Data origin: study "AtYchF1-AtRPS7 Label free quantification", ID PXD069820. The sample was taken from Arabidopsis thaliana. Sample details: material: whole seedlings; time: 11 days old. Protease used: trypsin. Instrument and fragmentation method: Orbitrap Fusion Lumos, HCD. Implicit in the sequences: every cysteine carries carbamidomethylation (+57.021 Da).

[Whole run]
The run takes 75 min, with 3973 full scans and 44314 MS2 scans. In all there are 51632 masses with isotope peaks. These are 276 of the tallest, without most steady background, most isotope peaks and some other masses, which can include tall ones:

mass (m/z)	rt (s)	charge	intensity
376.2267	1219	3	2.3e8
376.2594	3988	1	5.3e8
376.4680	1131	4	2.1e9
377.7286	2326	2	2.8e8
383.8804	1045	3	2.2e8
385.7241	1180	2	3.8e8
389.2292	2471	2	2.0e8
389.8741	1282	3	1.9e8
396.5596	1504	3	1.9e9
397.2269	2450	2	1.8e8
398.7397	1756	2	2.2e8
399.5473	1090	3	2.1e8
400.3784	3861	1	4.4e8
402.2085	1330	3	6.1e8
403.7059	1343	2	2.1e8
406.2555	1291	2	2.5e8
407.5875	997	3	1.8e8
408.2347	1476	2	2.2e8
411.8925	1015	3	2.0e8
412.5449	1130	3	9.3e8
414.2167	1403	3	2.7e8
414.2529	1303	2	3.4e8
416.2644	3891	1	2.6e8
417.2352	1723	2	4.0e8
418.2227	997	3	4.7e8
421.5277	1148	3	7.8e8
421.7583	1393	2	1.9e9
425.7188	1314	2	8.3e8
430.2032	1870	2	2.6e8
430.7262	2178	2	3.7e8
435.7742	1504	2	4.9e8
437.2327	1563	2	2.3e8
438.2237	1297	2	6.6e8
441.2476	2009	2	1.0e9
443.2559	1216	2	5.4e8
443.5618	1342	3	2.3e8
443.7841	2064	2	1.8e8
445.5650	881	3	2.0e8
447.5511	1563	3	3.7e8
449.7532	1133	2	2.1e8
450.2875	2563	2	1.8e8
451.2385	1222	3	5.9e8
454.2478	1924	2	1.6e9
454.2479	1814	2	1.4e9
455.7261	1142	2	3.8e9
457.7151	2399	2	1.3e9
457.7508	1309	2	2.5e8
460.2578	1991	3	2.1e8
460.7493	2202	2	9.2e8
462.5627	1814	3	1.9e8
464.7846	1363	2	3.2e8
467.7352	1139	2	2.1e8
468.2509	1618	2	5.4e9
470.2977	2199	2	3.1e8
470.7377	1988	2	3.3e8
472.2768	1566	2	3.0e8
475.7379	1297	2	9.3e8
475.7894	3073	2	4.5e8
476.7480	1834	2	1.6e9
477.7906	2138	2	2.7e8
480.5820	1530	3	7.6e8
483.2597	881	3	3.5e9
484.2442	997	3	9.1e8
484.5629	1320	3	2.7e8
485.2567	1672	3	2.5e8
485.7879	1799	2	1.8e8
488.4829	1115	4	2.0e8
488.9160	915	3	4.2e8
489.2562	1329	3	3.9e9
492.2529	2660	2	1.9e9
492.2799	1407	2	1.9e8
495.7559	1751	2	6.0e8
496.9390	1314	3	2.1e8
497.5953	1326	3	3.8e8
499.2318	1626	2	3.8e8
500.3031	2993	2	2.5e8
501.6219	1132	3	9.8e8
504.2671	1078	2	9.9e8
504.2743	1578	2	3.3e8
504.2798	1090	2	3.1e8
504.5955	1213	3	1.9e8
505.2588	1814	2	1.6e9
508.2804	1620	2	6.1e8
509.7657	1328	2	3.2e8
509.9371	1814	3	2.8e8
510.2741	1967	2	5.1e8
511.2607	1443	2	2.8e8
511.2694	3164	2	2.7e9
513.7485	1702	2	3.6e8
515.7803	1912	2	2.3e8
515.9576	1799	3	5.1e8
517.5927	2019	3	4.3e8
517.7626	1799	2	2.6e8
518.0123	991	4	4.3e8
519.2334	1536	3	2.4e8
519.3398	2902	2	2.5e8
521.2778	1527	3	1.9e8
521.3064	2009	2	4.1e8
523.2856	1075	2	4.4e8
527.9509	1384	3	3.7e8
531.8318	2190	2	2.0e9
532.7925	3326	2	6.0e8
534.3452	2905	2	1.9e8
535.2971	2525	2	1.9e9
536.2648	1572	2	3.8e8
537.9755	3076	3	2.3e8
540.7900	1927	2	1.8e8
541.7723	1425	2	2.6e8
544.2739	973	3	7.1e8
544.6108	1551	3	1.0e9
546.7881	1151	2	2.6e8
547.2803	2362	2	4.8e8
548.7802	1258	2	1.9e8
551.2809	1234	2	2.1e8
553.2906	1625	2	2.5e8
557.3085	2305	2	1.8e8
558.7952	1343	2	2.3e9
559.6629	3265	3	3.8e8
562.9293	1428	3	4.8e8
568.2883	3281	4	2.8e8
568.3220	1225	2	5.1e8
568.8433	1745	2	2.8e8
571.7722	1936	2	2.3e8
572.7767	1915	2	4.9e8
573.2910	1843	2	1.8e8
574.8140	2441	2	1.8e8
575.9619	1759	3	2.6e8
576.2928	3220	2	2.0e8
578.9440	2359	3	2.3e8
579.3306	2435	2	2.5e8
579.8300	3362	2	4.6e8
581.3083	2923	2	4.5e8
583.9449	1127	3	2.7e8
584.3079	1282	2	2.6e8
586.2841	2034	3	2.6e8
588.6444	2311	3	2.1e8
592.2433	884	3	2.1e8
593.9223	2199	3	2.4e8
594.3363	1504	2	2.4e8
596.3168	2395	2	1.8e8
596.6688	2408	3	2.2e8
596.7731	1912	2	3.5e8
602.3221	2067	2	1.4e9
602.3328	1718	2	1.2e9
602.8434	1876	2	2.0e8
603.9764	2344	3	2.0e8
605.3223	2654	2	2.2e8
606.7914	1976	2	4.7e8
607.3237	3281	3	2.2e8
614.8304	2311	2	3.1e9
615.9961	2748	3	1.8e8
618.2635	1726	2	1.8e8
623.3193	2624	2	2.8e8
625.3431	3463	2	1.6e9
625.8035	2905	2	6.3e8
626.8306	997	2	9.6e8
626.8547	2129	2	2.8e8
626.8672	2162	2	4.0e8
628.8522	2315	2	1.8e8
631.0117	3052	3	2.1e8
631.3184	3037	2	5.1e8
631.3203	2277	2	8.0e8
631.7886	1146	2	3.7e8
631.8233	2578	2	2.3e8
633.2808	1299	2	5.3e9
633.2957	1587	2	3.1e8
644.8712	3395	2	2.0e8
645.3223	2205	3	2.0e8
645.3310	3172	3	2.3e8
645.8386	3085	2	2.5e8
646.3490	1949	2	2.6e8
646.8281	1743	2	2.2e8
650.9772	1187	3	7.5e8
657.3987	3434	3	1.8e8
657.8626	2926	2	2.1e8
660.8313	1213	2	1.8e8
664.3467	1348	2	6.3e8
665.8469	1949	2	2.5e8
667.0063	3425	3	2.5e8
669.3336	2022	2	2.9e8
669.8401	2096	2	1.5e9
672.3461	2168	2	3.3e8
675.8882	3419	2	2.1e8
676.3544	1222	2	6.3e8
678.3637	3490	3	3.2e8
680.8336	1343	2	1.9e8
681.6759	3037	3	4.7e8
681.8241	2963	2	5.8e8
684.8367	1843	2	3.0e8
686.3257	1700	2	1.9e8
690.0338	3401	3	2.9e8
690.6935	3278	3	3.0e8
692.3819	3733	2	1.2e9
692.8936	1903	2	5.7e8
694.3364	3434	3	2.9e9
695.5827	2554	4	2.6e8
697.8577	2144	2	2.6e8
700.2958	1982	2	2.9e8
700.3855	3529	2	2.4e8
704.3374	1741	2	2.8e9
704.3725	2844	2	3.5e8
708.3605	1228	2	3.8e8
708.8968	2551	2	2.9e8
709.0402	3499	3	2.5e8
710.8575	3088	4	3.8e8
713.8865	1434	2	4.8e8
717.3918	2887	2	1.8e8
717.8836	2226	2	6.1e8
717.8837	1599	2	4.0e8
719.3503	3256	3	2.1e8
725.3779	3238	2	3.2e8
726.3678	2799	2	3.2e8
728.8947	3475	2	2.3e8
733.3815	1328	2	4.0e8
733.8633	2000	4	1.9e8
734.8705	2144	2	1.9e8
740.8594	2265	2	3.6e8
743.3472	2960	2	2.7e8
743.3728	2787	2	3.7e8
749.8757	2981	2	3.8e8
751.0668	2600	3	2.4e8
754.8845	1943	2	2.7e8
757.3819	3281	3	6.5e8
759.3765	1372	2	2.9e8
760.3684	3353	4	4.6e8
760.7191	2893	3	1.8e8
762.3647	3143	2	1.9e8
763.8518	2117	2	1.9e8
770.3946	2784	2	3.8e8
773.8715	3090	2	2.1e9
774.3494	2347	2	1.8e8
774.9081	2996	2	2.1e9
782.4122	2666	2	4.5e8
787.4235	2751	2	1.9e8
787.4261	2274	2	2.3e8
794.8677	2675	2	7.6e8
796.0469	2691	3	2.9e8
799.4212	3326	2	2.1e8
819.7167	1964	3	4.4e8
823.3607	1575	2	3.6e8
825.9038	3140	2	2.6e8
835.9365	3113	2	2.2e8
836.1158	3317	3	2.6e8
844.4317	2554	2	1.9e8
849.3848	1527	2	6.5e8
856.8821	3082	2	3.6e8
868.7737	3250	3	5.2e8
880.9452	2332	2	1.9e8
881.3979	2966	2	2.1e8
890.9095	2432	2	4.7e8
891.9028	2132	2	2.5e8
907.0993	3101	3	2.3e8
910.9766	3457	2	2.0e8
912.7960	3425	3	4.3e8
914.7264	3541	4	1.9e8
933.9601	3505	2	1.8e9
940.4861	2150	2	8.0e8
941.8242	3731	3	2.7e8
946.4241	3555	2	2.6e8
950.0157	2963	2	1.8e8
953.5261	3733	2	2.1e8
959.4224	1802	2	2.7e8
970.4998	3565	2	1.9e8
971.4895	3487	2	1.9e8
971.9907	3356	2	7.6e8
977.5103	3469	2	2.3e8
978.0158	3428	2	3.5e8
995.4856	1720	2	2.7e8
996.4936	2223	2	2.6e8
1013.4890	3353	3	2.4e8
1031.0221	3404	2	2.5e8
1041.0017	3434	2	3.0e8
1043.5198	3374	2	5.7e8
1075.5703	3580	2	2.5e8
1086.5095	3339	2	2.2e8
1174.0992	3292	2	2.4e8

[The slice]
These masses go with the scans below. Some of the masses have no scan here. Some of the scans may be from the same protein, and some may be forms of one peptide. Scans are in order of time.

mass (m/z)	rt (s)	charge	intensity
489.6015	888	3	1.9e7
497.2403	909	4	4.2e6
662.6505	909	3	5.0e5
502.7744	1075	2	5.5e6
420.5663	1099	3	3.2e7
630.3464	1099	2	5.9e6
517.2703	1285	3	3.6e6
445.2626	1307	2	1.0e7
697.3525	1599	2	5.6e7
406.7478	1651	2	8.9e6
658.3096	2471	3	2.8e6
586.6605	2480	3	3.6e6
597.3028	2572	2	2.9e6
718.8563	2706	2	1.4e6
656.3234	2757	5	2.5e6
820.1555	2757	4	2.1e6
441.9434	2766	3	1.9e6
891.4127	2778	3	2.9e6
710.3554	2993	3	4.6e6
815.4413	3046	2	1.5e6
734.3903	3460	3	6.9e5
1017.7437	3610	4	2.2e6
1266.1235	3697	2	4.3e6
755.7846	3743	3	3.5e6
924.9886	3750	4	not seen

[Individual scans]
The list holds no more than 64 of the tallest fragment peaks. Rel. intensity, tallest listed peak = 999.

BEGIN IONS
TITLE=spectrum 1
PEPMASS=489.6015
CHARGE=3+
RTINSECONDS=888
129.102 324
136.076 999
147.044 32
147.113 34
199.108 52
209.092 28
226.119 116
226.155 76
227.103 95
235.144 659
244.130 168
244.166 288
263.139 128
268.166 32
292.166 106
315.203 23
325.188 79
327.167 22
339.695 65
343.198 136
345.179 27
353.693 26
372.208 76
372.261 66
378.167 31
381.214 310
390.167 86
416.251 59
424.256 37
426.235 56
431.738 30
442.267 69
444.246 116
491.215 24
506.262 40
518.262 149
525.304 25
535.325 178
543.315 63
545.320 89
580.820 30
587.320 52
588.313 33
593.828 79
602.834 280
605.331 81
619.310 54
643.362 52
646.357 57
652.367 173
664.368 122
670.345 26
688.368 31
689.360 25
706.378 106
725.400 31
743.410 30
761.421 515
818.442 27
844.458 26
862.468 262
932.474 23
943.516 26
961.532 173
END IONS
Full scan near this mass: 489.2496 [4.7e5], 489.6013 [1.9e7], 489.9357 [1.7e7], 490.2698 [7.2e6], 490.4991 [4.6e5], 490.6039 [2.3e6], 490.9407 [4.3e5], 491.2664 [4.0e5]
Best candidate: YVDKVTPEYKPK [firm]
From: ATP synthase subunit d, mitochondrial (At3g52300, Q9FT52)
Peak annotations: 147.113: y1; 244.166: y2; 372.261: y3; 535.325: y4; 268.166: y4++; 664.368: y5; 761.421: y6; 381.214: y6++; 862.468: y7; 431.738: y7++; 961.532: y8; 545.320: y9++; 602.834: y10++; 652.367: y11++; 263.139: b2; 378.167: b3; 506.262: b4; 605.331: b5; 706.378: b6; 353.693: b6++; 932.474: b8; 129.102: y1-H2O; 226.155: y2-H2O; 646.357: y5-H2O; 743.410: y6-H2O; 372.208: y6-H2O++; 844.458: y7-H2O; 593.828: y10-H2O++; 643.362: y11-H2O++; 587.320: b5-H2O; 688.368: b6-H2O; 345.179: b6-NH3++; 235.144: a2; 199.108: int. TP; 209.092: int. PE-H2O; 227.103: int. PE; 244.130: int. DK; 292.166: int. YK; 343.198: int. VDK; 390.167: int. PEY; 442.267: int. VDKV; 444.246: int. DKVT; 491.215: int. TPEY; 518.262: int. PEYK; 136.076: imm(Y)

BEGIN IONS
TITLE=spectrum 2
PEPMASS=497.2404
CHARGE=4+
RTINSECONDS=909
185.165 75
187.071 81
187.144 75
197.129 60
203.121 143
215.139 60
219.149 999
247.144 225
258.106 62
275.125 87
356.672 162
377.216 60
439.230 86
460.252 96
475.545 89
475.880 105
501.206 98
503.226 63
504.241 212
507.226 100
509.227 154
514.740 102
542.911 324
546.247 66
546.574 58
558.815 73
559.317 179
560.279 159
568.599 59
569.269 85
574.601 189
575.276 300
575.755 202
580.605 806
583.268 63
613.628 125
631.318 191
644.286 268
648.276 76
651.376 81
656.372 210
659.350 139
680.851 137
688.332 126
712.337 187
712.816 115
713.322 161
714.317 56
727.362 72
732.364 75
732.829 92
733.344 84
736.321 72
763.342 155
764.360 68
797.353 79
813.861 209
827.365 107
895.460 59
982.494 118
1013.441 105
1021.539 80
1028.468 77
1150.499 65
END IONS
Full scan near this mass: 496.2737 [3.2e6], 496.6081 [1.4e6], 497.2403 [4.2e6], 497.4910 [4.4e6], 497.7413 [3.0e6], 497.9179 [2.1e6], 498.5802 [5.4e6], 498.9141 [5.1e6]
Best candidate: FVLTTHHHWDHAGGNEK [firm]
From: Hydroxyacylglutathione hydrolase cytoplasmic (GLX2-2, O24496)
Peak annotations: 504.241: y5; 575.276: y6; 712.337: y7; 356.672: y7++; 827.365: y8; 1013.441: y9; 507.226: y9++; 1150.499: y10; 575.755: y10++; 644.286: y11++; 712.816: y12++; 475.545: y12+++; 763.342: y13++; 509.227: y13+++; 813.861: y14++; 542.911: y14+++; 580.605: y15+++; 613.628: y16+++; 247.144: b2; 219.149: a2; 187.144: int. LT-CO; 197.129: int. LT-H2O; 215.139: int. LT; 275.125: int. HH; 475.880: y12+++ isotope; 713.322: y12++ isotope

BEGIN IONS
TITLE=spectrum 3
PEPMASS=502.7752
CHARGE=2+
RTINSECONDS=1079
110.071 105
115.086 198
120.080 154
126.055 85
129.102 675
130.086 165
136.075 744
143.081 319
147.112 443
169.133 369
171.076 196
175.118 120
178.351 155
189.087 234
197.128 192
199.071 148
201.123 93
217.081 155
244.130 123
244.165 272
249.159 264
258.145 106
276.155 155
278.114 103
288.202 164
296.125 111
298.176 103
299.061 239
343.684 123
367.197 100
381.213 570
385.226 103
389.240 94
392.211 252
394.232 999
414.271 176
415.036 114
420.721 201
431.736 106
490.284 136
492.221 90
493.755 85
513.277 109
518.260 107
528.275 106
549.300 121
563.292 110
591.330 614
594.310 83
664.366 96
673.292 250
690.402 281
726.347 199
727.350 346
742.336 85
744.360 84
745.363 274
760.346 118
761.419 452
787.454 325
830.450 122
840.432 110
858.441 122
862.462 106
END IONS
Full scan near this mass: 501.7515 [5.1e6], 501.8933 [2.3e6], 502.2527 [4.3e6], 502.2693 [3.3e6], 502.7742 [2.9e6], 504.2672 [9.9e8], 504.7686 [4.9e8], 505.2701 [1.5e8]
Against scan 1, the neutral mass is about 462.25 Da lighter. Recurring here: scan 1's y1, y2, y5, y6, y6++, y7 and y7++. Shifted by that mass: that scan's b5 to 143.081 (b1 here), b6 to 244.130 (b2 here).
Best candidate: [Carbamyl]-VTPEYKPK [good]
From: ATP synthase subunit d, mitochondrial (At3g52300, Q9FT52)
Peak annotations: 147.112: y1; 244.165: y2; 664.366: y5; 761.419: y6; 381.213: y6++; 862.462: y7; 431.736: y7++; 143.081: b1; 244.130: b2; 858.441: b7; 129.102: y1-H2O; 130.086: y1-NH3; 744.360: b6-NH3; 115.086: a1; 518.260: int. PEYK; 136.075: imm(Y)

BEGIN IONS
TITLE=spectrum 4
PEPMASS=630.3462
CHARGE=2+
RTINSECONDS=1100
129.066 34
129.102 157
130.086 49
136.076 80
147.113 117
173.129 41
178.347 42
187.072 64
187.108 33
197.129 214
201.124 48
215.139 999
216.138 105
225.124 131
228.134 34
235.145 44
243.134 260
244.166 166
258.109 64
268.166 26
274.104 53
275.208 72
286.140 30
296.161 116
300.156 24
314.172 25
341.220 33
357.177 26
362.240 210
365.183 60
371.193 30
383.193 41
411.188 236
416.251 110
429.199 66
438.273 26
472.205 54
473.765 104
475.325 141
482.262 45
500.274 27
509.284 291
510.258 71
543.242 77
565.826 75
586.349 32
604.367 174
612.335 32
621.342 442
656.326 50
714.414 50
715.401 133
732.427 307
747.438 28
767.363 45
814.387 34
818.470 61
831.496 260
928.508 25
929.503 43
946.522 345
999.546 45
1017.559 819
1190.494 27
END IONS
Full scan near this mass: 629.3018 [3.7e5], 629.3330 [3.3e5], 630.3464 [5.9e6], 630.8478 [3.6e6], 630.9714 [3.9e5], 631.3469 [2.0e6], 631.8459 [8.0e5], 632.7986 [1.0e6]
Best candidate: EIADVQEISKK [firm]
From: ATP synthase subunit d, mitochondrial (At3g52300, Q9FT52)
Peak annotations: 147.113: y1; 275.208: y2; 362.240: y3; 475.325: y4; 604.367: y5; 732.427: y6; 831.496: y7; 416.251: y7++; 946.522: y8; 473.765: y8++; 1017.559: y9; 509.284: y9++; 565.826: y10++; 243.134: b2; 314.172: b3; 429.199: b4; 656.326: b6; 129.102: y1-H2O; 130.086: y1-NH3; 714.414: y6-H2O; 715.401: y6-NH3; 928.508: y8-H2O; 929.503: y8-NH3; 999.546: y9-H2O; 500.274: y9-H2O++; 225.124: b2-H2O; 296.161: b3-H2O; 411.188: b4-H2O; 510.258: b5-H2O; 767.363: b7-H2O; 215.139: a2; 621.342: p-H2O++; 173.129: int. IS-CO; 187.072: int. AD; 201.124: int. IS; 228.134: int. VQ; 258.109: int. QE; 286.140: int. ADV; 300.156: int. IAD; 357.177: int. VQE; 371.193: int. QEI; 472.205: int. DVQE

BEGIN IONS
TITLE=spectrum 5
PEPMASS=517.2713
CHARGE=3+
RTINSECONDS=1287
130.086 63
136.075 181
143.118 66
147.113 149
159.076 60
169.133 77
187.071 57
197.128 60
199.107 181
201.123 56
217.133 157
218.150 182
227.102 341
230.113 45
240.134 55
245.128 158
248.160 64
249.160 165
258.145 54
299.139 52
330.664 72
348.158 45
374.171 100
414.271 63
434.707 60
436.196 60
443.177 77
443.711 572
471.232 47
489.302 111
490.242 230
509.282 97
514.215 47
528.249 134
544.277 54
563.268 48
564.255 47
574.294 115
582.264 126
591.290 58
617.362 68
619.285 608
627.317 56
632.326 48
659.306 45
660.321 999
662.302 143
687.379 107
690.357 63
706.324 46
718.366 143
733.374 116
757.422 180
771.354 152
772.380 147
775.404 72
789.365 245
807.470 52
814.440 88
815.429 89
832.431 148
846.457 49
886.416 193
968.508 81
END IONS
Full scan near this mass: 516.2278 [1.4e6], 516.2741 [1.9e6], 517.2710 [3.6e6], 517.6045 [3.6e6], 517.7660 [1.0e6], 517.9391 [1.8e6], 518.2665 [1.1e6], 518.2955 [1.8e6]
Best candidate: RAFDEVNTQLQTK [firm]
From: ATP synthase subunit d, mitochondrial (At3g52300, Q9FT52)
Peak annotations: 147.113: y1; 248.160: y2; 489.302: y4; 617.362: y5; 490.242: b4; 619.285: b5; 130.086: y1-NH3; 814.440: y7-H2O; 815.429: y7-NH3; 591.290: a5; 775.404: p++

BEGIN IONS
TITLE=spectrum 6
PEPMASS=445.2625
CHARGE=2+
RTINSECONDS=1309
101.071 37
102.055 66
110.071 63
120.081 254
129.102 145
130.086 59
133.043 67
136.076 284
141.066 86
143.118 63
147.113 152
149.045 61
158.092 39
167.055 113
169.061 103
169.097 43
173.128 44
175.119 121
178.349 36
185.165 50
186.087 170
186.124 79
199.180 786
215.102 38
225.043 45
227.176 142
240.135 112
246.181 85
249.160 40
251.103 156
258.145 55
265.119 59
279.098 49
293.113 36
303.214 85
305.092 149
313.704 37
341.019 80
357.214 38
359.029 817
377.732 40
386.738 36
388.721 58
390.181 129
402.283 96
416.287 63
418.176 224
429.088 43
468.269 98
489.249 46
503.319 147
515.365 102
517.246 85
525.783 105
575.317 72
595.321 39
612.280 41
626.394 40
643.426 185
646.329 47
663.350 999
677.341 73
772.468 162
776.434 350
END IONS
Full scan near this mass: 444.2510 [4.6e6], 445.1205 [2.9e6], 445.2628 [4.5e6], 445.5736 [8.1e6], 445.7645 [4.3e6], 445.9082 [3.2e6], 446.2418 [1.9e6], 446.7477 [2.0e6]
Best candidate: IICSGLVK [firm]
From: Nucleic acid-binding, OB-fold-like protein (F24G16.250, Q9M1X8)
Peak annotations: 147.113: y1; 246.181: y2; 416.287: y4; 503.319: y5; 663.350: y6; 776.434: y7; 388.721: y7++; 227.176: b2; 129.102: y1-H2O; 130.086: y1-NH3; 646.329: y6-NH3; 199.180: a2; 240.135: int. SGL-H2O; 258.145: int. SGL; 305.092: int. CSG; 357.214: int. SGLV; 418.176: int. ICSG; 133.043: imm(C(cam))
Apparently also in the isolation window: ANVDYEQIVRK/3 at m/z 445.57, with 186.087: b2; 303.214: y2; 402.283: y3; 515.365: y4; 643.426: y5; 772.468: y6

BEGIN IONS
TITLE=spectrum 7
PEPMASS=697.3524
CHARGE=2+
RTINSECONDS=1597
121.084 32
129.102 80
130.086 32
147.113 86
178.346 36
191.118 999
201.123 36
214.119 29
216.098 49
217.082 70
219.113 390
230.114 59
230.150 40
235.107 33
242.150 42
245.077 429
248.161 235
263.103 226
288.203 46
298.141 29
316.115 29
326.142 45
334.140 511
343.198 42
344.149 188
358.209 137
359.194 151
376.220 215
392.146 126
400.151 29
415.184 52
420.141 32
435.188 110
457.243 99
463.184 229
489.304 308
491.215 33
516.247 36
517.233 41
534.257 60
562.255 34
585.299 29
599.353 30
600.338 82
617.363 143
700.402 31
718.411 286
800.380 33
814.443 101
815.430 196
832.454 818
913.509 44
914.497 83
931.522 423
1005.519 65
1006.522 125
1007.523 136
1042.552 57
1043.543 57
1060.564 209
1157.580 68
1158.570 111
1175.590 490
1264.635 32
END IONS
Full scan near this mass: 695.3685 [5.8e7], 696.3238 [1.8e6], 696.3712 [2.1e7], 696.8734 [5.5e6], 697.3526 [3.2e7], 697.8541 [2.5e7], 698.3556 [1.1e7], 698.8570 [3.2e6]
Compared with scan 5, this peptide measures about 156.10 Da lighter. The peaks in common include that scan's y1, y2, y4 and y5. Shifted by that mass: scan 5's b4 to 334.140 (b3 here), b5 to 463.184 (b4 here).
Best candidate: AFDEVNTQLQTK [firm]
From: ATP synthase subunit d, mitochondrial (At3g52300, Q9FT52)
Peak annotations: 147.113: y1; 248.161: y2; 376.220: y3; 489.304: y4; 617.363: y5; 718.411: y6; 832.454: y7; 931.522: y8; 1060.564: y9; 1175.590: y10; 219.113: b2; 334.140: b3; 463.184: b4; 562.255: b5; 129.102: y1-H2O; 130.086: y1-NH3; 230.150: y2-H2O; 358.209: y3-H2O; 359.194: y3-NH3; 599.353: y5-H2O; 600.338: y5-NH3; 700.402: y6-H2O; 814.443: y7-H2O; 815.430: y7-NH3; 913.509: y8-H2O; 914.497: y8-NH3; 1042.552: y9-H2O; 1043.543: y9-NH3; 1157.580: y10-H2O; 1158.570: y10-NH3; 191.118: a2; 435.188: a4; 534.257: a5; 214.119: int. VN; 216.098: int. NT; 217.082: int. DE-CO; 230.114: int. TQ; 235.107: int. FD-CO; 242.150: int. QL; 245.077: int. DE; 263.103: int. FD; 343.198: int. TQL; 392.146: int. FDE; 457.243: int. NTQL; 491.215: int. FDEV

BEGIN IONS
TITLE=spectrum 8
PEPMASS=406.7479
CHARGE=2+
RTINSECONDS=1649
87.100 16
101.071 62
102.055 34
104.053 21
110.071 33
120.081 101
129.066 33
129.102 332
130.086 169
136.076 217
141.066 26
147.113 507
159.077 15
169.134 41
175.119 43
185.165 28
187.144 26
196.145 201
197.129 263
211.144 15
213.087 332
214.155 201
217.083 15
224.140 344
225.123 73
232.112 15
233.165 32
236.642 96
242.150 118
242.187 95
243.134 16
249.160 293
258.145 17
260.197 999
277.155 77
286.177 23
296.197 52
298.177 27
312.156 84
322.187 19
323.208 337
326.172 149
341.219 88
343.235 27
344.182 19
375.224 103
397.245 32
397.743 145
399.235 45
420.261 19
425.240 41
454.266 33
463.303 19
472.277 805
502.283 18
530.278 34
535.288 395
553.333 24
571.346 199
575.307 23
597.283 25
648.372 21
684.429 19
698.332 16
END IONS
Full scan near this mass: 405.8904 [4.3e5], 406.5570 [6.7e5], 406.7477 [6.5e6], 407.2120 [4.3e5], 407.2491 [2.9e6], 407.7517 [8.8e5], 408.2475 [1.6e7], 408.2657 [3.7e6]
Best candidate: QLVPDIK [firm]
From: Hydroxyacylglutathione hydrolase cytoplasmic (GLX2-2, O24496)
Peak annotations: 147.113: y1; 260.197: y2; 375.224: y3; 472.277: y4; 236.642: y4++; 571.346: y5; 286.177: y5++; 684.429: y6; 242.150: b2; 341.219: b3; 129.102: y1-H2O; 130.086: y1-NH3; 242.187: y2-H2O; 454.266: y4-H2O; 553.333: y5-H2O; 224.140: b2-H2O; 225.123: b2-NH3; 323.208: b3-H2O; 420.261: b4-H2O; 535.288: b5-H2O; 648.372: b6-H2O; 101.071: a1; 214.155: a2; 397.743: p-H2O++; 169.134: int. VP-CO; 197.129: int. VP; 213.087: int. PD; 312.156: int. VPD; 326.172: int. PDI; 425.240: int. LVPD

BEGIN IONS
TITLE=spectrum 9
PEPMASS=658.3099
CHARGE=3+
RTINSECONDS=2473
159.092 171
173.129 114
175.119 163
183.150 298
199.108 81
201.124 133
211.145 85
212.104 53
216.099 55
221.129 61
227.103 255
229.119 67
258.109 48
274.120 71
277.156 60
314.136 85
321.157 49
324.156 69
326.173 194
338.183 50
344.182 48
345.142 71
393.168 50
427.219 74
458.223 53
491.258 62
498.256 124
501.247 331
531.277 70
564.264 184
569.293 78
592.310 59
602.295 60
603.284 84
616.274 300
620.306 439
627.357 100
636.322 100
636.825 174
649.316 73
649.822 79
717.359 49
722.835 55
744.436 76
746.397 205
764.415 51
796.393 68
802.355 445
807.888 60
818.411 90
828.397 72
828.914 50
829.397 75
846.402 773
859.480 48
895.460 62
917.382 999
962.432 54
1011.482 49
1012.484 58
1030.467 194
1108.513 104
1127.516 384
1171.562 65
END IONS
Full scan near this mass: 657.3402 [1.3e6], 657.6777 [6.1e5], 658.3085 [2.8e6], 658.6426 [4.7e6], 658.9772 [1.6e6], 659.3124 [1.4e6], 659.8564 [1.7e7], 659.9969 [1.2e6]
Best candidate: KFSQEPEPIDWDYYR [firm]
From: ATP synthase subunit d, mitochondrial (At3g52300, Q9FT52)
Peak annotations: 175.119: y1; 338.183: y2; 501.247: y3; 616.274: y4; 802.355: y5; 917.382: y6; 1030.467: y7; 1127.516: y8; 564.264: y8++; 491.258: b4; 620.306: b5; 717.359: b6; 846.402: b7; 1171.562: b10; 321.157: y2-NH3; 393.168: y5-NH3++; 602.295: b5-H2O; 603.284: b5-NH3; 828.397: b7-H2O; 592.310: a5; 818.411: a7; 183.150: int. PI-CO; 199.108: int. EP-CO; 201.124: int. ID-CO; 211.145: int. PI; 216.099: int. SQ; 227.103: int. EP; 229.119: int. ID; 258.109: int. QE; 324.156: int. PEP; 326.173: int. PID; 345.142: int. SQE; 159.092: imm(W); 829.397: b7-H2O isotope

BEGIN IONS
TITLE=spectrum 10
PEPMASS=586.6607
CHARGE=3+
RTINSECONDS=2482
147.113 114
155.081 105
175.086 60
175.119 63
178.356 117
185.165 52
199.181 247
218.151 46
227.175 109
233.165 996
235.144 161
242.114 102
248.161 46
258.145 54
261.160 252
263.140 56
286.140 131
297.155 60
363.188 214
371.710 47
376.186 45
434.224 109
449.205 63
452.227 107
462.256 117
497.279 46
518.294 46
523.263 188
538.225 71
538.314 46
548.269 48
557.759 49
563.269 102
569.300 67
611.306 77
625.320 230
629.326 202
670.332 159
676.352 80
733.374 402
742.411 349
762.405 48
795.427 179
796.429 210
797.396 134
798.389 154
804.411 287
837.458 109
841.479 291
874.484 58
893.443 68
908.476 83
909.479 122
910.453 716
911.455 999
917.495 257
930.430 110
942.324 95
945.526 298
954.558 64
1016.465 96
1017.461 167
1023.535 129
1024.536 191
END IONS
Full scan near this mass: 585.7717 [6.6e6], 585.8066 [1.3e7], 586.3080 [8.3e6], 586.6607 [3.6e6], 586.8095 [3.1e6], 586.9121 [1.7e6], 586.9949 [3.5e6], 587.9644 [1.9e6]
Best candidate: KLGSDQLVLAGLESEAK [firm]
From: Homoserine kinase (HSK, Q8L7R2)
Peak annotations: 147.113: y1; 218.151: y2; 434.224: y4; 563.269: y5; 676.352: y6; 733.374: y7; 804.411: y8; 917.495: y9; 629.326: b6; 742.411: b7; 371.710: b7++; 841.479: b8; 954.558: b9; 762.405: b15-NH3++; 258.145: int. LGS
Apparently also in the isolation window: GHDDLCEDFFAYNR/3 at m/z 586.91, with 175.119: y1; 452.227: y3; 523.263: y4; 538.225: b5; 670.332: y5; 942.324: b8

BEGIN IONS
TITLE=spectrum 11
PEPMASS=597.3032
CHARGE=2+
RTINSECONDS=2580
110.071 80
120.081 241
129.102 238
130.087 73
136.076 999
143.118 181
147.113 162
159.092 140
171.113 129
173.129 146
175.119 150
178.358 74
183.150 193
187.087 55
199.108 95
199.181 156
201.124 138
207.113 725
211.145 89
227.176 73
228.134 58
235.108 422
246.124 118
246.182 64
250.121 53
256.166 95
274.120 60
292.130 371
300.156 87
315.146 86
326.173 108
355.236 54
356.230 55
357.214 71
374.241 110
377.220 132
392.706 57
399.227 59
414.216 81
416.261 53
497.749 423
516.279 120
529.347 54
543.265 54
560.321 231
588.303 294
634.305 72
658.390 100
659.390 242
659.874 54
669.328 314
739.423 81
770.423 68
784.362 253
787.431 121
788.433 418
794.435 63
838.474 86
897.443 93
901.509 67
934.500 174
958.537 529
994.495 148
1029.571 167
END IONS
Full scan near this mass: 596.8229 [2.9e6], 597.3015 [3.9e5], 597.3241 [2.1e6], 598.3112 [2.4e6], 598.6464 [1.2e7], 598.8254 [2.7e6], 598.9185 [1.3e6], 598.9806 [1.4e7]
Best candidate: QMFEEILQR [good]
From: protein SLOW GREEN 1, chloroplastic (SG1, Q9LS48)
Peak annotations: 175.119: y1; 416.261: y3; 529.347: y4; 658.390: y5; 787.431: y6; 934.500: y7; 588.303: p-H2O++; 120.081: imm(F)

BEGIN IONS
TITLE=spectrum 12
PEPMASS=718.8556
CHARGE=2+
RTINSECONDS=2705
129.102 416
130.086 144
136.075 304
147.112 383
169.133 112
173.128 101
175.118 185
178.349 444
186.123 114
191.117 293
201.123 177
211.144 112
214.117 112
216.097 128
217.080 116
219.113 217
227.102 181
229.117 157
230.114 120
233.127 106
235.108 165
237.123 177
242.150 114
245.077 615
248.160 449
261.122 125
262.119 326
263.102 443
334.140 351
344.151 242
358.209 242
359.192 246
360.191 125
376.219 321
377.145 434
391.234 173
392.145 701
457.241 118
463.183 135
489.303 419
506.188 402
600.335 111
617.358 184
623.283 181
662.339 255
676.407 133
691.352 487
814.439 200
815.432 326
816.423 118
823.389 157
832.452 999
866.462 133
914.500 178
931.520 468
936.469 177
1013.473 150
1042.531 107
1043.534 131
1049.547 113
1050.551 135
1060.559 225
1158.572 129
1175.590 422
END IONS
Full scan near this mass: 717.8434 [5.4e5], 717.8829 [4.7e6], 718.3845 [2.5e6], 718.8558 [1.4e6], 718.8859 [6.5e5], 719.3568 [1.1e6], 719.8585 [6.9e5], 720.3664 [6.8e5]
Against scan 7, this peptide measures about 43.01 Da heavier. The peaks in common include that scan's y2, y3, y4, y5, y7, y8, y9 and y10. Moved by the same mass: that scan's b2 to 262.119, b3 to 377.145, b4 to 506.188.
Best candidate: [Carbamyl]-AFDEVNTQLQTK [good]
From: ATP synthase subunit d, mitochondrial (At3g52300, Q9FT52)
Peak annotations: 147.112: y1; 248.160: y2; 376.219: y3; 489.303: y4; 617.358: y5; 832.452: y7; 931.520: y8; 1060.559: y9; 1175.590: y10; 262.119: b2; 377.145: b3; 506.188: b4; 129.102: y1-H2O; 130.086: y1-NH3; 358.209: y3-H2O; 359.192: y3-NH3; 600.335: y5-NH3; 814.439: y7-H2O; 815.432: y7-NH3; 914.500: y8-NH3; 1043.534: y9-NH3; 1158.572: y10-NH3; 186.123: int. VN-CO; 201.123: int. EV-CO; 214.117: int. VN; 216.097: int. NT; 217.080: int. DE-CO; 229.117: int. EV; 230.114: int. TQ; 235.108: int. FD-CO; 242.150: int. QL; 245.077: int. DE; 263.102: int. FD; 392.145: int. FDE; 457.241: int. NTQL

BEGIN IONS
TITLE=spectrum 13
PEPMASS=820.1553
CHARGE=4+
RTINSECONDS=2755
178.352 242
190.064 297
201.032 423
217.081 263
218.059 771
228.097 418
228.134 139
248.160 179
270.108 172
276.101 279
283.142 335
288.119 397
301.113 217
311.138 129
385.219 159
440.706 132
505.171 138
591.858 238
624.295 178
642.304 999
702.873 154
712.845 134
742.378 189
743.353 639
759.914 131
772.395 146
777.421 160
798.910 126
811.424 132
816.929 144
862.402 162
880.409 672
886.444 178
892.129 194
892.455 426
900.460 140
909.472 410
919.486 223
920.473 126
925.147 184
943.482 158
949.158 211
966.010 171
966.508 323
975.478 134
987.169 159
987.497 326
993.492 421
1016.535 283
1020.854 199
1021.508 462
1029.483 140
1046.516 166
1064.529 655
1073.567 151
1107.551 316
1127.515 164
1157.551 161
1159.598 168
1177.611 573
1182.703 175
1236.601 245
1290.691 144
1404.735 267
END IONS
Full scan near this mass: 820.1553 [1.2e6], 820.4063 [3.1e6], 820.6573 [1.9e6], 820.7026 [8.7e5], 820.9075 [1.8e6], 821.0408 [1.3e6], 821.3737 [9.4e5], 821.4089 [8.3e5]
Best candidate: GCTDAVDNGDKLTLGQDINILALHTPCHTK [firm]
From: Hydroxyacylglutathione hydrolase cytoplasmic (GLX2-2, O24496)
Peak annotations: 248.160: y2; 385.219: y3; 642.304: y5; 743.353: y6; 880.409: y7; 440.706: y7++; 993.492: y8; 1064.529: y9; 1177.611: y10; 1290.691: y11; 1404.735: y12; 702.873: y12++; 816.929: y14++; 909.472: y16++; 966.010: y17++; 1016.535: y18++; 892.129: y24+++; 925.147: y25+++; 987.169: y27+++; 1020.854: y28+++; 218.059: b2; 505.171: b5; 624.295: y5-H2O; 862.402: y7-H2O; 975.478: y8-H2O; 1046.516: y9-H2O; 1159.598: y10-H2O; 900.460: y16-H2O++; 190.064: a2; 217.081: int. TD; 228.134: int. IN; 270.108: int. TDA-H2O; 288.119: int. TDA; 301.113: int. GQD; 966.508: y17++ isotope; 987.497: y27+++ isotope

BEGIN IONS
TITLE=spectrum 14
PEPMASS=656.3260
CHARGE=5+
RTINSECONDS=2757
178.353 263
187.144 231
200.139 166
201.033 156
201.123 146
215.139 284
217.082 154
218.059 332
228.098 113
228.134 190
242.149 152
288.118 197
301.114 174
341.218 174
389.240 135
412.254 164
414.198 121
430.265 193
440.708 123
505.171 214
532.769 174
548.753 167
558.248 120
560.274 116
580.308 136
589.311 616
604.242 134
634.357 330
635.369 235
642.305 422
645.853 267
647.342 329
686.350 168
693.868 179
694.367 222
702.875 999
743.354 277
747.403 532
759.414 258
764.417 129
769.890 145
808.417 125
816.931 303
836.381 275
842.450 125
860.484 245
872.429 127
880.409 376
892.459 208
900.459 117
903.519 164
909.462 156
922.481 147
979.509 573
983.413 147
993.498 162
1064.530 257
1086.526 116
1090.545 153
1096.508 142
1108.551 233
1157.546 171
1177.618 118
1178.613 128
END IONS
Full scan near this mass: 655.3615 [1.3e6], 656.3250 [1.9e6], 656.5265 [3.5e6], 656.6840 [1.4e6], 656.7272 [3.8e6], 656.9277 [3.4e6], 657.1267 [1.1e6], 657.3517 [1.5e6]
The same neutral mass as scan 13, in a different charge state and at about the same time. The peaks in common include scan 13's y7, y7++, y8, y9, y10, y12++, y14++ and y16++.
Best candidate: GCTDAVDNGDKLTLGQDINILALHTPCHTK [good]
From: Hydroxyacylglutathione hydrolase cytoplasmic (GLX2-2, O24496)
Peak annotations: 642.305: y5; 743.354: y6; 880.409: y7; 440.708: y7++; 993.498: y8; 1064.530: y9; 532.769: y9++; 1177.618: y10; 589.311: y10++; 645.853: y11++; 702.875: y12++; 759.414: y13++; 816.931: y14++; 909.462: y16++; 218.059: b2; 505.171: b5; 604.242: b6; 580.308: y10-H2O++; 693.868: y12-H2O++; 694.367: y12-NH3++; 808.417: y14-NH3++; 900.459: y16-H2O++; 187.144: int. LT-CO; 200.139: int. IN-CO; 215.139: int. LT; 217.082: int. TD; 228.134: int. IN; 288.118: int. TDA; 301.114: int. GQD; 341.218: int. INI; 412.254: int. NILA; 414.198: int. LGQD; 1178.613: y10 isotope

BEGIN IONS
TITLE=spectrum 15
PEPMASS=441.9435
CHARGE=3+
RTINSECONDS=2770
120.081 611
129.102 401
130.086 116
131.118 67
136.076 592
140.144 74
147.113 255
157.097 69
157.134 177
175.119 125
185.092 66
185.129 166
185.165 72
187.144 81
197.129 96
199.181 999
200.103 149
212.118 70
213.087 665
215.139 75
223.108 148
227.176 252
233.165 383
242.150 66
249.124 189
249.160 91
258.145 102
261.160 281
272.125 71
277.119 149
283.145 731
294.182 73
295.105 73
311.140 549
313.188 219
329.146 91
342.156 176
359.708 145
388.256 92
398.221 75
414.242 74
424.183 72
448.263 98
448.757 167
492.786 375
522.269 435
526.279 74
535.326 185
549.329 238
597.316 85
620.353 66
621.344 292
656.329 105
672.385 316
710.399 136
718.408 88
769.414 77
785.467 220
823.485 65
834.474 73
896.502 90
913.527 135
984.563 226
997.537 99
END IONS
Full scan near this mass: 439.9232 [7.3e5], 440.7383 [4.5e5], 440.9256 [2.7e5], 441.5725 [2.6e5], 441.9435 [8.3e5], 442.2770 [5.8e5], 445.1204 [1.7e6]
Best candidate: LIIAQIHFLQK [firm]
From: protein SLOW GREEN 1, chloroplastic (SG1, Q9LS48)
Peak annotations: 147.113: y1; 388.256: y3; 535.326: y4; 672.385: y5; 785.467: y6; 913.527: y7; 984.563: y8; 492.786: y8++; 549.329: y9++; 227.176: b2; 129.102: y1-H2O; 130.086: y1-NH3; 258.145: y2-NH3; 896.502: y7-NH3; 448.757: y7-NH3++; 199.181: a2; 313.188: int. IAQ; 398.221: int. IHF; 526.279: int. QIHF; 120.081: imm(F)

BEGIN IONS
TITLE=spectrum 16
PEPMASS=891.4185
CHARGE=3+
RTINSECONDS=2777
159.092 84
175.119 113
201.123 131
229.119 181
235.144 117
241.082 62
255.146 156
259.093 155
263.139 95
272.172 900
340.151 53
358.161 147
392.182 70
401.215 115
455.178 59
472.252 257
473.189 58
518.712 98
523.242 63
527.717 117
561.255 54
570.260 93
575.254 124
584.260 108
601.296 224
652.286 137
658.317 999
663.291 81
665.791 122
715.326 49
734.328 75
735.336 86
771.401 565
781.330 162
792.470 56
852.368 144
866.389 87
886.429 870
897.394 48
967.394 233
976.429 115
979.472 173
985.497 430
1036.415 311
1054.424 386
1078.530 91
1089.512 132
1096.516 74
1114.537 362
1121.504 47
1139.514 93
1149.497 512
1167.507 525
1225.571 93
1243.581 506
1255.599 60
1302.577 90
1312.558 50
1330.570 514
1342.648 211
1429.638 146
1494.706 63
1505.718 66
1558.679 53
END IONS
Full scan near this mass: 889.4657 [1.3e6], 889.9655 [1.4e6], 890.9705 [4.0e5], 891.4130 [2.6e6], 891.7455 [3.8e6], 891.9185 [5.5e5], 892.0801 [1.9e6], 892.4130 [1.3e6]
Best candidate: AWQHEEADSLYVEEVDIGEAEPR [good]
From: Nucleic acid-binding, OB-fold-like protein (F24G16.250, Q9M1X8)
Peak annotations: 175.119: y1; 272.172: y2; 401.215: y3; 472.252: y4; 601.296: y5; 658.317: y6; 771.401: y7; 886.429: y8; 985.497: y9; 1114.537: y10; 1243.581: y11; 1342.648: y12; 1505.718: y13; 523.242: b4; 652.286: b5; 781.330: b6; 852.368: b7; 967.394: b8; 1054.424: b9; 527.717: b9++; 1167.507: b10; 584.260: b10++; 1330.570: b11; 665.791: b11++; 1429.638: b12; 715.326: b12++; 1558.679: b13; 255.146: y2-NH3; 1225.571: y11-H2O; 1036.415: b9-H2O; 518.712: b9-H2O++; 1149.497: b10-H2O; 575.254: b10-H2O++; 1312.558: b11-H2O; 1139.514: a10; 1302.577: a11; 201.123: int. SL; 229.119: int. VE; 235.144: int. YV-CO; 241.082: int. EE-H2O; 259.093: int. EE; 263.139: int. YV; 340.151: int. VEE-H2O; 358.161: int. VEE; 392.182: int. YVE; 473.189: int. EEVD; 159.092: imm(W)

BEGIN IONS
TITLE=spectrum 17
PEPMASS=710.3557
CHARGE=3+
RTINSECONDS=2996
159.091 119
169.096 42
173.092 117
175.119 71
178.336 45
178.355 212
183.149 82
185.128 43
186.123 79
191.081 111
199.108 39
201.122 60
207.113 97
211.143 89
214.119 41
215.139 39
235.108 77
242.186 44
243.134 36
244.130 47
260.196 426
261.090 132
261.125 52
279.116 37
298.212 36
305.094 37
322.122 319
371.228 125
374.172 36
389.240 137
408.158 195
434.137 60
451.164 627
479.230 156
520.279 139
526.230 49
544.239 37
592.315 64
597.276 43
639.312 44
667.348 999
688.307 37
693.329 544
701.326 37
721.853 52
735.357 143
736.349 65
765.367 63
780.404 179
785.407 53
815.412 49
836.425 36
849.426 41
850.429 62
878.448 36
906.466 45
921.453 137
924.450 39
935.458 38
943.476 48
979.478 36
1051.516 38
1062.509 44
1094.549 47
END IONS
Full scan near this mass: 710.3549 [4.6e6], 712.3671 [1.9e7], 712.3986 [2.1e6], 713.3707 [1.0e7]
Best candidate: TAAWAVSPNHGIVFDETWK [good]
From: Uncharacterized TPR repeat-containing protein At2g32450 (At2g32450, Q8S8L9) (or a close relative)
Peak annotations: 924.450: y7; 1094.549: y9; 721.853: y12++; 765.367: y13++; 850.429: y15++; 943.476: y16++; 173.092: b2; 244.130: b3; 159.091: imm(W)

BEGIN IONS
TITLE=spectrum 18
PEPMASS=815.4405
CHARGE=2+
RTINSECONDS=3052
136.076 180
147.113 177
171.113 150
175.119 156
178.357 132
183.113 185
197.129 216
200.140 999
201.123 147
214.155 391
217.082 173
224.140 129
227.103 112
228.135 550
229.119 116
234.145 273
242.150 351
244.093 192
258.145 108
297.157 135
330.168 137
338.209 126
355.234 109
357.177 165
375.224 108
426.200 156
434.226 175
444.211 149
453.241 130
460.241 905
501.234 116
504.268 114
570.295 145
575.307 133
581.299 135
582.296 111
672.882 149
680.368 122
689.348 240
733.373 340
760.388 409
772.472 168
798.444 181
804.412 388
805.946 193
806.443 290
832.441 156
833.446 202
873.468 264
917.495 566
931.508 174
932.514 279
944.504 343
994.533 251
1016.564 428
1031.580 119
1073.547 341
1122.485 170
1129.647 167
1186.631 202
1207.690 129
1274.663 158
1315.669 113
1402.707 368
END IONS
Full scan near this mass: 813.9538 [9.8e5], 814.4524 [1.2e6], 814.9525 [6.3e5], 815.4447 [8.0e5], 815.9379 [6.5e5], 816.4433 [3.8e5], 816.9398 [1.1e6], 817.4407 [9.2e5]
Against scan 10, the neutral mass is about 128.09 Da lighter. Recurring here: that scan's y1, y4, y7, y8 and y9. Shifted by that mass: that scan's b6 to 501.234 (b5 here).
Best candidate: LGSDQLVLAGLESEAK [firm]
From: Homoserine kinase (HSK, Q8L7R2)
Peak annotations: 147.113: y1; 434.226: y4; 733.373: y7; 804.412: y8; 917.495: y9; 1016.564: y10; 1129.647: y11; 171.113: b2; 258.145: b3; 501.234: b5; 200.140: y2-H2O; 201.123: y2-NH3; 330.168: y3-NH3; 242.150: int. LAG; 355.234: int. LAGL; 357.177: int. DQL
Apparently also in the isolation window: NISELEALANAEVEK/2 at m/z 815.42, with 228.135: b2; 375.224: y3; 444.211: b4; 504.268: y4; 575.307: y5; 689.348: y6; 760.388: y7; 873.468: y8; 944.504: y9; 1073.547: y10; 1186.631: y11; 1315.669: y12; 1402.707: y13

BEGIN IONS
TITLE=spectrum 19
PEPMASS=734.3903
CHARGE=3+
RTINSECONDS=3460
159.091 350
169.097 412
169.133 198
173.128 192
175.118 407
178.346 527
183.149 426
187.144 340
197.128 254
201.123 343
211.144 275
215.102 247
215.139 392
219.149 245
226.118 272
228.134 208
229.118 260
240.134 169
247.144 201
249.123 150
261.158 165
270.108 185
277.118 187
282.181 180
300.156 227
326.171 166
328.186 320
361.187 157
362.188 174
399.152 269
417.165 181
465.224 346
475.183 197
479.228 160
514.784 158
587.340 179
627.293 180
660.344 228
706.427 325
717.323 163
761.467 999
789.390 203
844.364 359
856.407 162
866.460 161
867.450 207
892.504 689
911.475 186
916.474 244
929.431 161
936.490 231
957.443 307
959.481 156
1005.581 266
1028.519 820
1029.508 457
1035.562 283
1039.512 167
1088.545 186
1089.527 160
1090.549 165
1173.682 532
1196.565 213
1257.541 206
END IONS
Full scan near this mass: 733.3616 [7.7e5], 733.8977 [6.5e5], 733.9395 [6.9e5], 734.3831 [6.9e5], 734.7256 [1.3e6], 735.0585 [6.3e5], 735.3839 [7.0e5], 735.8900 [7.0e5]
Best candidate: VSGYHADNIAPAIMGGFVLIR [good]
From: Homoserine kinase (HSK, Q8L7R2)
Peak annotations: 175.118: y1; 761.467: y7; 892.504: y8; 1005.581: y9; 1173.682: y11; 587.340: y11++; 844.364: b8; 957.443: b9; 479.228: b9++; 1196.565: b12; 169.097: b2-H2O; 226.118: b3-H2O; 240.134: int. APA; 282.181: int. IAP; 361.187: int. GGFV

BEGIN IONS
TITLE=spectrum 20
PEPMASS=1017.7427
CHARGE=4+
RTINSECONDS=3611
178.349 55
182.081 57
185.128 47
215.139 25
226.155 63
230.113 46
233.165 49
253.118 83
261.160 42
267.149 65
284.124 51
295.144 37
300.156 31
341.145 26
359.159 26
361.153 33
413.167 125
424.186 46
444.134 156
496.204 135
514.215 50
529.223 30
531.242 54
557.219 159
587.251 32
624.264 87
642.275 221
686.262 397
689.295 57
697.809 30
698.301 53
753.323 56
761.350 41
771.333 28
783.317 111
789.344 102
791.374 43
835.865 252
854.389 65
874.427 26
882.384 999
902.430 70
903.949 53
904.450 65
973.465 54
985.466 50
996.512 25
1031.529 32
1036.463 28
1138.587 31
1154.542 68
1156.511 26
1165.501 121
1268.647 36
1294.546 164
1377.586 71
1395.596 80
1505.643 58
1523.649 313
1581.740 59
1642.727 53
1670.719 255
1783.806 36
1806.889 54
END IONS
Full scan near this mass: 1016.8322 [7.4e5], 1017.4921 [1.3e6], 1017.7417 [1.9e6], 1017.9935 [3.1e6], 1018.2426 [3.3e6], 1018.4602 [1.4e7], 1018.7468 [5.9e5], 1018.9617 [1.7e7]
Best candidate: FFEGTAEQMYQSLCVTLAALPKPTQVYCGHEYTVK as its M+1 isotope [tentative]
From: Hydroxyacylglutathione hydrolase cytoplasmic (GLX2-2, O24496), if the peptide is right
Peak annotations: 1156.511: y9; 1581.740: y13; 791.374: y13++; 1806.889: y15; 903.949: y15++; 1031.529: y18++; 1138.587: y20++; 295.144: b2; 424.186: b3; 267.149: a2; 904.450: y15++ isotope

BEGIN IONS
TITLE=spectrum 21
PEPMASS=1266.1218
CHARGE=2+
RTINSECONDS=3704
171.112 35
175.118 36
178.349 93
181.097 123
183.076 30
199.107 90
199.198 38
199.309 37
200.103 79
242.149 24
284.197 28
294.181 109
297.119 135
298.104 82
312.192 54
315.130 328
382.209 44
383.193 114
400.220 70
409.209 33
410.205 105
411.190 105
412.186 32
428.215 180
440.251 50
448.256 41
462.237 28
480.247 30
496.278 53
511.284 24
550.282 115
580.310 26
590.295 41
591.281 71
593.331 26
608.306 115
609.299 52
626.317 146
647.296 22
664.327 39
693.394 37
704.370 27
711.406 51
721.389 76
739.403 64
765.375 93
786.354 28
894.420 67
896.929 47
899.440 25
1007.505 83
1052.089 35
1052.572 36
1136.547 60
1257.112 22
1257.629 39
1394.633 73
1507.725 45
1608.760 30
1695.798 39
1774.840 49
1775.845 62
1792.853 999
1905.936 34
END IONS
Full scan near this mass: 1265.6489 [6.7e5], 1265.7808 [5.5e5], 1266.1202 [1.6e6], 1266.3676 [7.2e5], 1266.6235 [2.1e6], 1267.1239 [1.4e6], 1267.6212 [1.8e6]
Best candidate: QADLPTIPSTLEEELETNPFMR [firm]
From: Hydroxyacylglutathione hydrolase cytoplasmic (GLX2-2, O24496)
Peak annotations: 175.118: y1; 550.282: y4; 664.327: y5; 765.375: y6; 894.420: y7; 1007.505: y8; 1136.547: y9; 1394.633: y11; 1507.725: y12; 1608.760: y13; 1695.798: y14; 1792.853: y15; 896.929: y15++; 1905.936: y16; 200.103: b2; 315.130: b3; 428.215: b4; 626.317: b6; 739.403: b7; 647.296: y5-NH3; 1774.840: y15-H2O; 183.076: b2-NH3; 297.119: b3-H2O; 298.104: b3-NH3; 410.205: b4-H2O; 411.190: b4-NH3; 608.306: b6-H2O; 721.389: b7-H2O; 400.220: a4; 711.406: a7; 1257.112: p-H2O++; 171.112: int. PT-CO; 181.097: int. PT-H2O; 199.107: int. PT; 294.181: int. LPT-H2O; 312.192: int. LPT; 496.278: int. PTIPS; 1775.845: y15-H2O isotope

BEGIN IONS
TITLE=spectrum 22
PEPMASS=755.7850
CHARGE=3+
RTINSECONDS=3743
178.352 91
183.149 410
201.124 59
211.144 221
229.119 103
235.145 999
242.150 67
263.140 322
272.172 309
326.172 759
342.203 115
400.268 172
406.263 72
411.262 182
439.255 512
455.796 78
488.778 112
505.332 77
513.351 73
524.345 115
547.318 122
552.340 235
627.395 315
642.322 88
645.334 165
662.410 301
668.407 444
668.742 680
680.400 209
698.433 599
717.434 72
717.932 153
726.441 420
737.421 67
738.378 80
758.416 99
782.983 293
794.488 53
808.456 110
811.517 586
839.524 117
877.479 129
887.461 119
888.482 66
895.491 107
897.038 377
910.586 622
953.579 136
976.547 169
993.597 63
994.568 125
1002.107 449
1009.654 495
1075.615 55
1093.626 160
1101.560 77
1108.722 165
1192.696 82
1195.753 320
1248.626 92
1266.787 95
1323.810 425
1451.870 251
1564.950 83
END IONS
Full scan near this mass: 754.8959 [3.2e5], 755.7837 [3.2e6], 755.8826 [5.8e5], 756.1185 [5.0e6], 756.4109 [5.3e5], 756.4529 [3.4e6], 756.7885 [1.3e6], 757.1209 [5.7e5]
Best candidate: YVPLDLLQGASVVVLANLKPR [firm]
From: Nucleic acid-binding, OB-fold-like protein (F24G16.250, Q9M1X8)
Peak annotations: 272.172: y2; 400.268: y3; 513.351: y4; 627.395: y5; 698.433: y6; 811.517: y7; 406.263: y7++; 910.586: y8; 455.796: y8++; 1009.654: y9; 505.332: y9++; 1108.722: y10; 1195.753: y11; 1266.787: y12; 1323.810: y13; 662.410: y13++; 1451.870: y14; 726.441: y14++; 1564.950: y15; 782.983: y15++; 839.524: y16++; 897.038: y17++; 953.579: y18++; 1002.107: y19++; 668.407: y19+++; 263.140: b2; 794.488: y7-NH3; 717.434: y14-H2O++; 717.932: y14-NH3++; 993.597: y19-NH3++; 235.145: a2; 183.149: int. PL-CO; 201.124: int. LD-CO; 211.144: int. PL; 229.119: int. LD; 242.150: int. LQ; 326.172: int. PLD; 342.203: int. LDL; 439.255: int. PLDL; 552.340: int. PLDLL; 680.400: int. PLDLLQ; 668.742: y19+++ isotope
Apparently also in the isolation window: VYFDVEIGGEVAGR/2 at m/z 755.88, with 645.334: y7; 758.416: y8; 887.461: y9; 1101.560: y11; 1248.626: y12

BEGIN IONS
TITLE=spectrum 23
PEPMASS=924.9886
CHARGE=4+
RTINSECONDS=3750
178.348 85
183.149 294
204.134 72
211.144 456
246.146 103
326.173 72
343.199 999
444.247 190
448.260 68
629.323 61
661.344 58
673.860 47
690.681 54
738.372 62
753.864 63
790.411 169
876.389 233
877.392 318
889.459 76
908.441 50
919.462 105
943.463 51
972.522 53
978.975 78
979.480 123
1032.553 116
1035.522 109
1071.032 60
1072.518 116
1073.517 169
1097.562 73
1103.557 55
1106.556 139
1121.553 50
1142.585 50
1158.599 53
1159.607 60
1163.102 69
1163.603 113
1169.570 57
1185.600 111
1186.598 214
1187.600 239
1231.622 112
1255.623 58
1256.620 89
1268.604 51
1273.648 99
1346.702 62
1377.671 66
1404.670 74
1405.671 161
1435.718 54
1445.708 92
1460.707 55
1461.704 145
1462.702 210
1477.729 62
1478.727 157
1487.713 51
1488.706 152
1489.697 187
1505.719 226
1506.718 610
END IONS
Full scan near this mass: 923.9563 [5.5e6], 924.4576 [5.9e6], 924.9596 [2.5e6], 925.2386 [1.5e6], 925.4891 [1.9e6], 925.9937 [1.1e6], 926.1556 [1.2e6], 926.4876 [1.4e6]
Best candidate: AALPTEIPMVHHVWNSSQAAALVAAVLEGDAVMLGK [good]
From: Homoserine kinase (HSK, Q8L7R2)
Peak annotations: 204.134: y2; 448.260: y4; 790.411: y8; 919.462: y9; 1032.553: y10; 1185.600: y34+++; 1035.522: b19++; 690.681: b19+++; 1071.032: b20++; 1106.556: b21++; 1163.102: b22++; 1142.585: b11-H2O; 1097.562: b21-H2O++; 1163.603: b22++ isotope

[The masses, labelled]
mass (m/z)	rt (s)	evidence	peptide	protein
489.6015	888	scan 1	YVDKVTPEYKPK	At3g52300
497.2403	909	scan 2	FVLTTHHHWDHAGGNEK	GLX2-2
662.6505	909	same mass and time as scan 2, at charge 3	FVLTTHHHWDHAGGNEK	GLX2-2
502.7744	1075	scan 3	[Carbamyl]-VTPEYKPK	At3g52300
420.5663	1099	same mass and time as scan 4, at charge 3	EIADVQEISKK	At3g52300
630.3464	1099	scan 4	EIADVQEISKK	At3g52300
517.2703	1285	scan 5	RAFDEVNTQLQTK	At3g52300
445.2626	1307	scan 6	IICSGLVK	F24G16.250
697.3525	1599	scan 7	AFDEVNTQLQTK	At3g52300
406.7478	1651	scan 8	QLVPDIK	GLX2-2
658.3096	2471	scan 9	KFSQEPEPIDWDYYR	At3g52300
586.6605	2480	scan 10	KLGSDQLVLAGLESEAK	HSK
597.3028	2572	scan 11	QMFEEILQR	SG1
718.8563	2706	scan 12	[Carbamyl]-AFDEVNTQLQTK	At3g52300
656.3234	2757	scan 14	GCTDAVDNGDKLTLGQDINILALHTPCHTK	GLX2-2
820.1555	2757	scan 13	GCTDAVDNGDKLTLGQDINILALHTPCHTK	GLX2-2
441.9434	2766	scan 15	LIIAQIHFLQK	SG1
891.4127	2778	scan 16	AWQHEEADSLYVEEVDIGEAEPR	F24G16.250
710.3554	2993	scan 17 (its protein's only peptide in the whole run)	TAAWAVSPNHGIVFDETWK	At2g32450 (or a close relative) (rests on one peptide)
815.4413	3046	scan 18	LGSDQLVLAGLESEAK	HSK
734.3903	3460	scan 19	VSGYHADNIAPAIMGGFVLIR	HSK
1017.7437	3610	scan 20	FFEGTAEQMYQSLCVTLAALPKPTQVYCGHEYTVK as its M+1 isotope (uncertain)	GLX2-2, if the peptide is right
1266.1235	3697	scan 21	QADLPTIPSTLEEELETNPFMR	GLX2-2
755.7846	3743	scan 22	YVPLDLLQGASVVVLANLKPR	F24G16.250
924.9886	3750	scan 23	AALPTEIPMVHHVWNSSQAAALVAAVLEGDAVMLGK	HSK

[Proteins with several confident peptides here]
- Scans 1, 3, 4, 5, 7, 9 and 12: 6 peptides of ATP synthase subunit d, mitochondrial (At3g52300, Q9FT52). These scans cover residues 42-68, 91-102 and 127-137 of its 168 residues.
- Scans 2, 8, 13, 14 and 21: 4 peptides of Hydroxyacylglutathione hydrolase cytoplasmic (GLX2-2, O24496). These scans cover residues 49-65, 68-74, 85-114 and 206-227 of its 258 residues. Scan 20 may belong here too.
- Scans 6, 16 and 22: 3 peptides of Nucleic acid-binding, OB-fold-like protein (F24G16.250, Q9M1X8). These scans cover residues 119-170 of its 273 residues.
- Scans 10, 18, 19 and 23: 4 peptides of Homoserine kinase (HSK, Q8L7R2). These scans cover residues 170-207 and 243-278 of its 370 residues.
- Scans 11 and 15: 2 peptides of protein SLOW GREEN 1, chloroplastic (SG1, Q9LS48). These scans cover residues 173-181 and 230-240 of its 316 residues.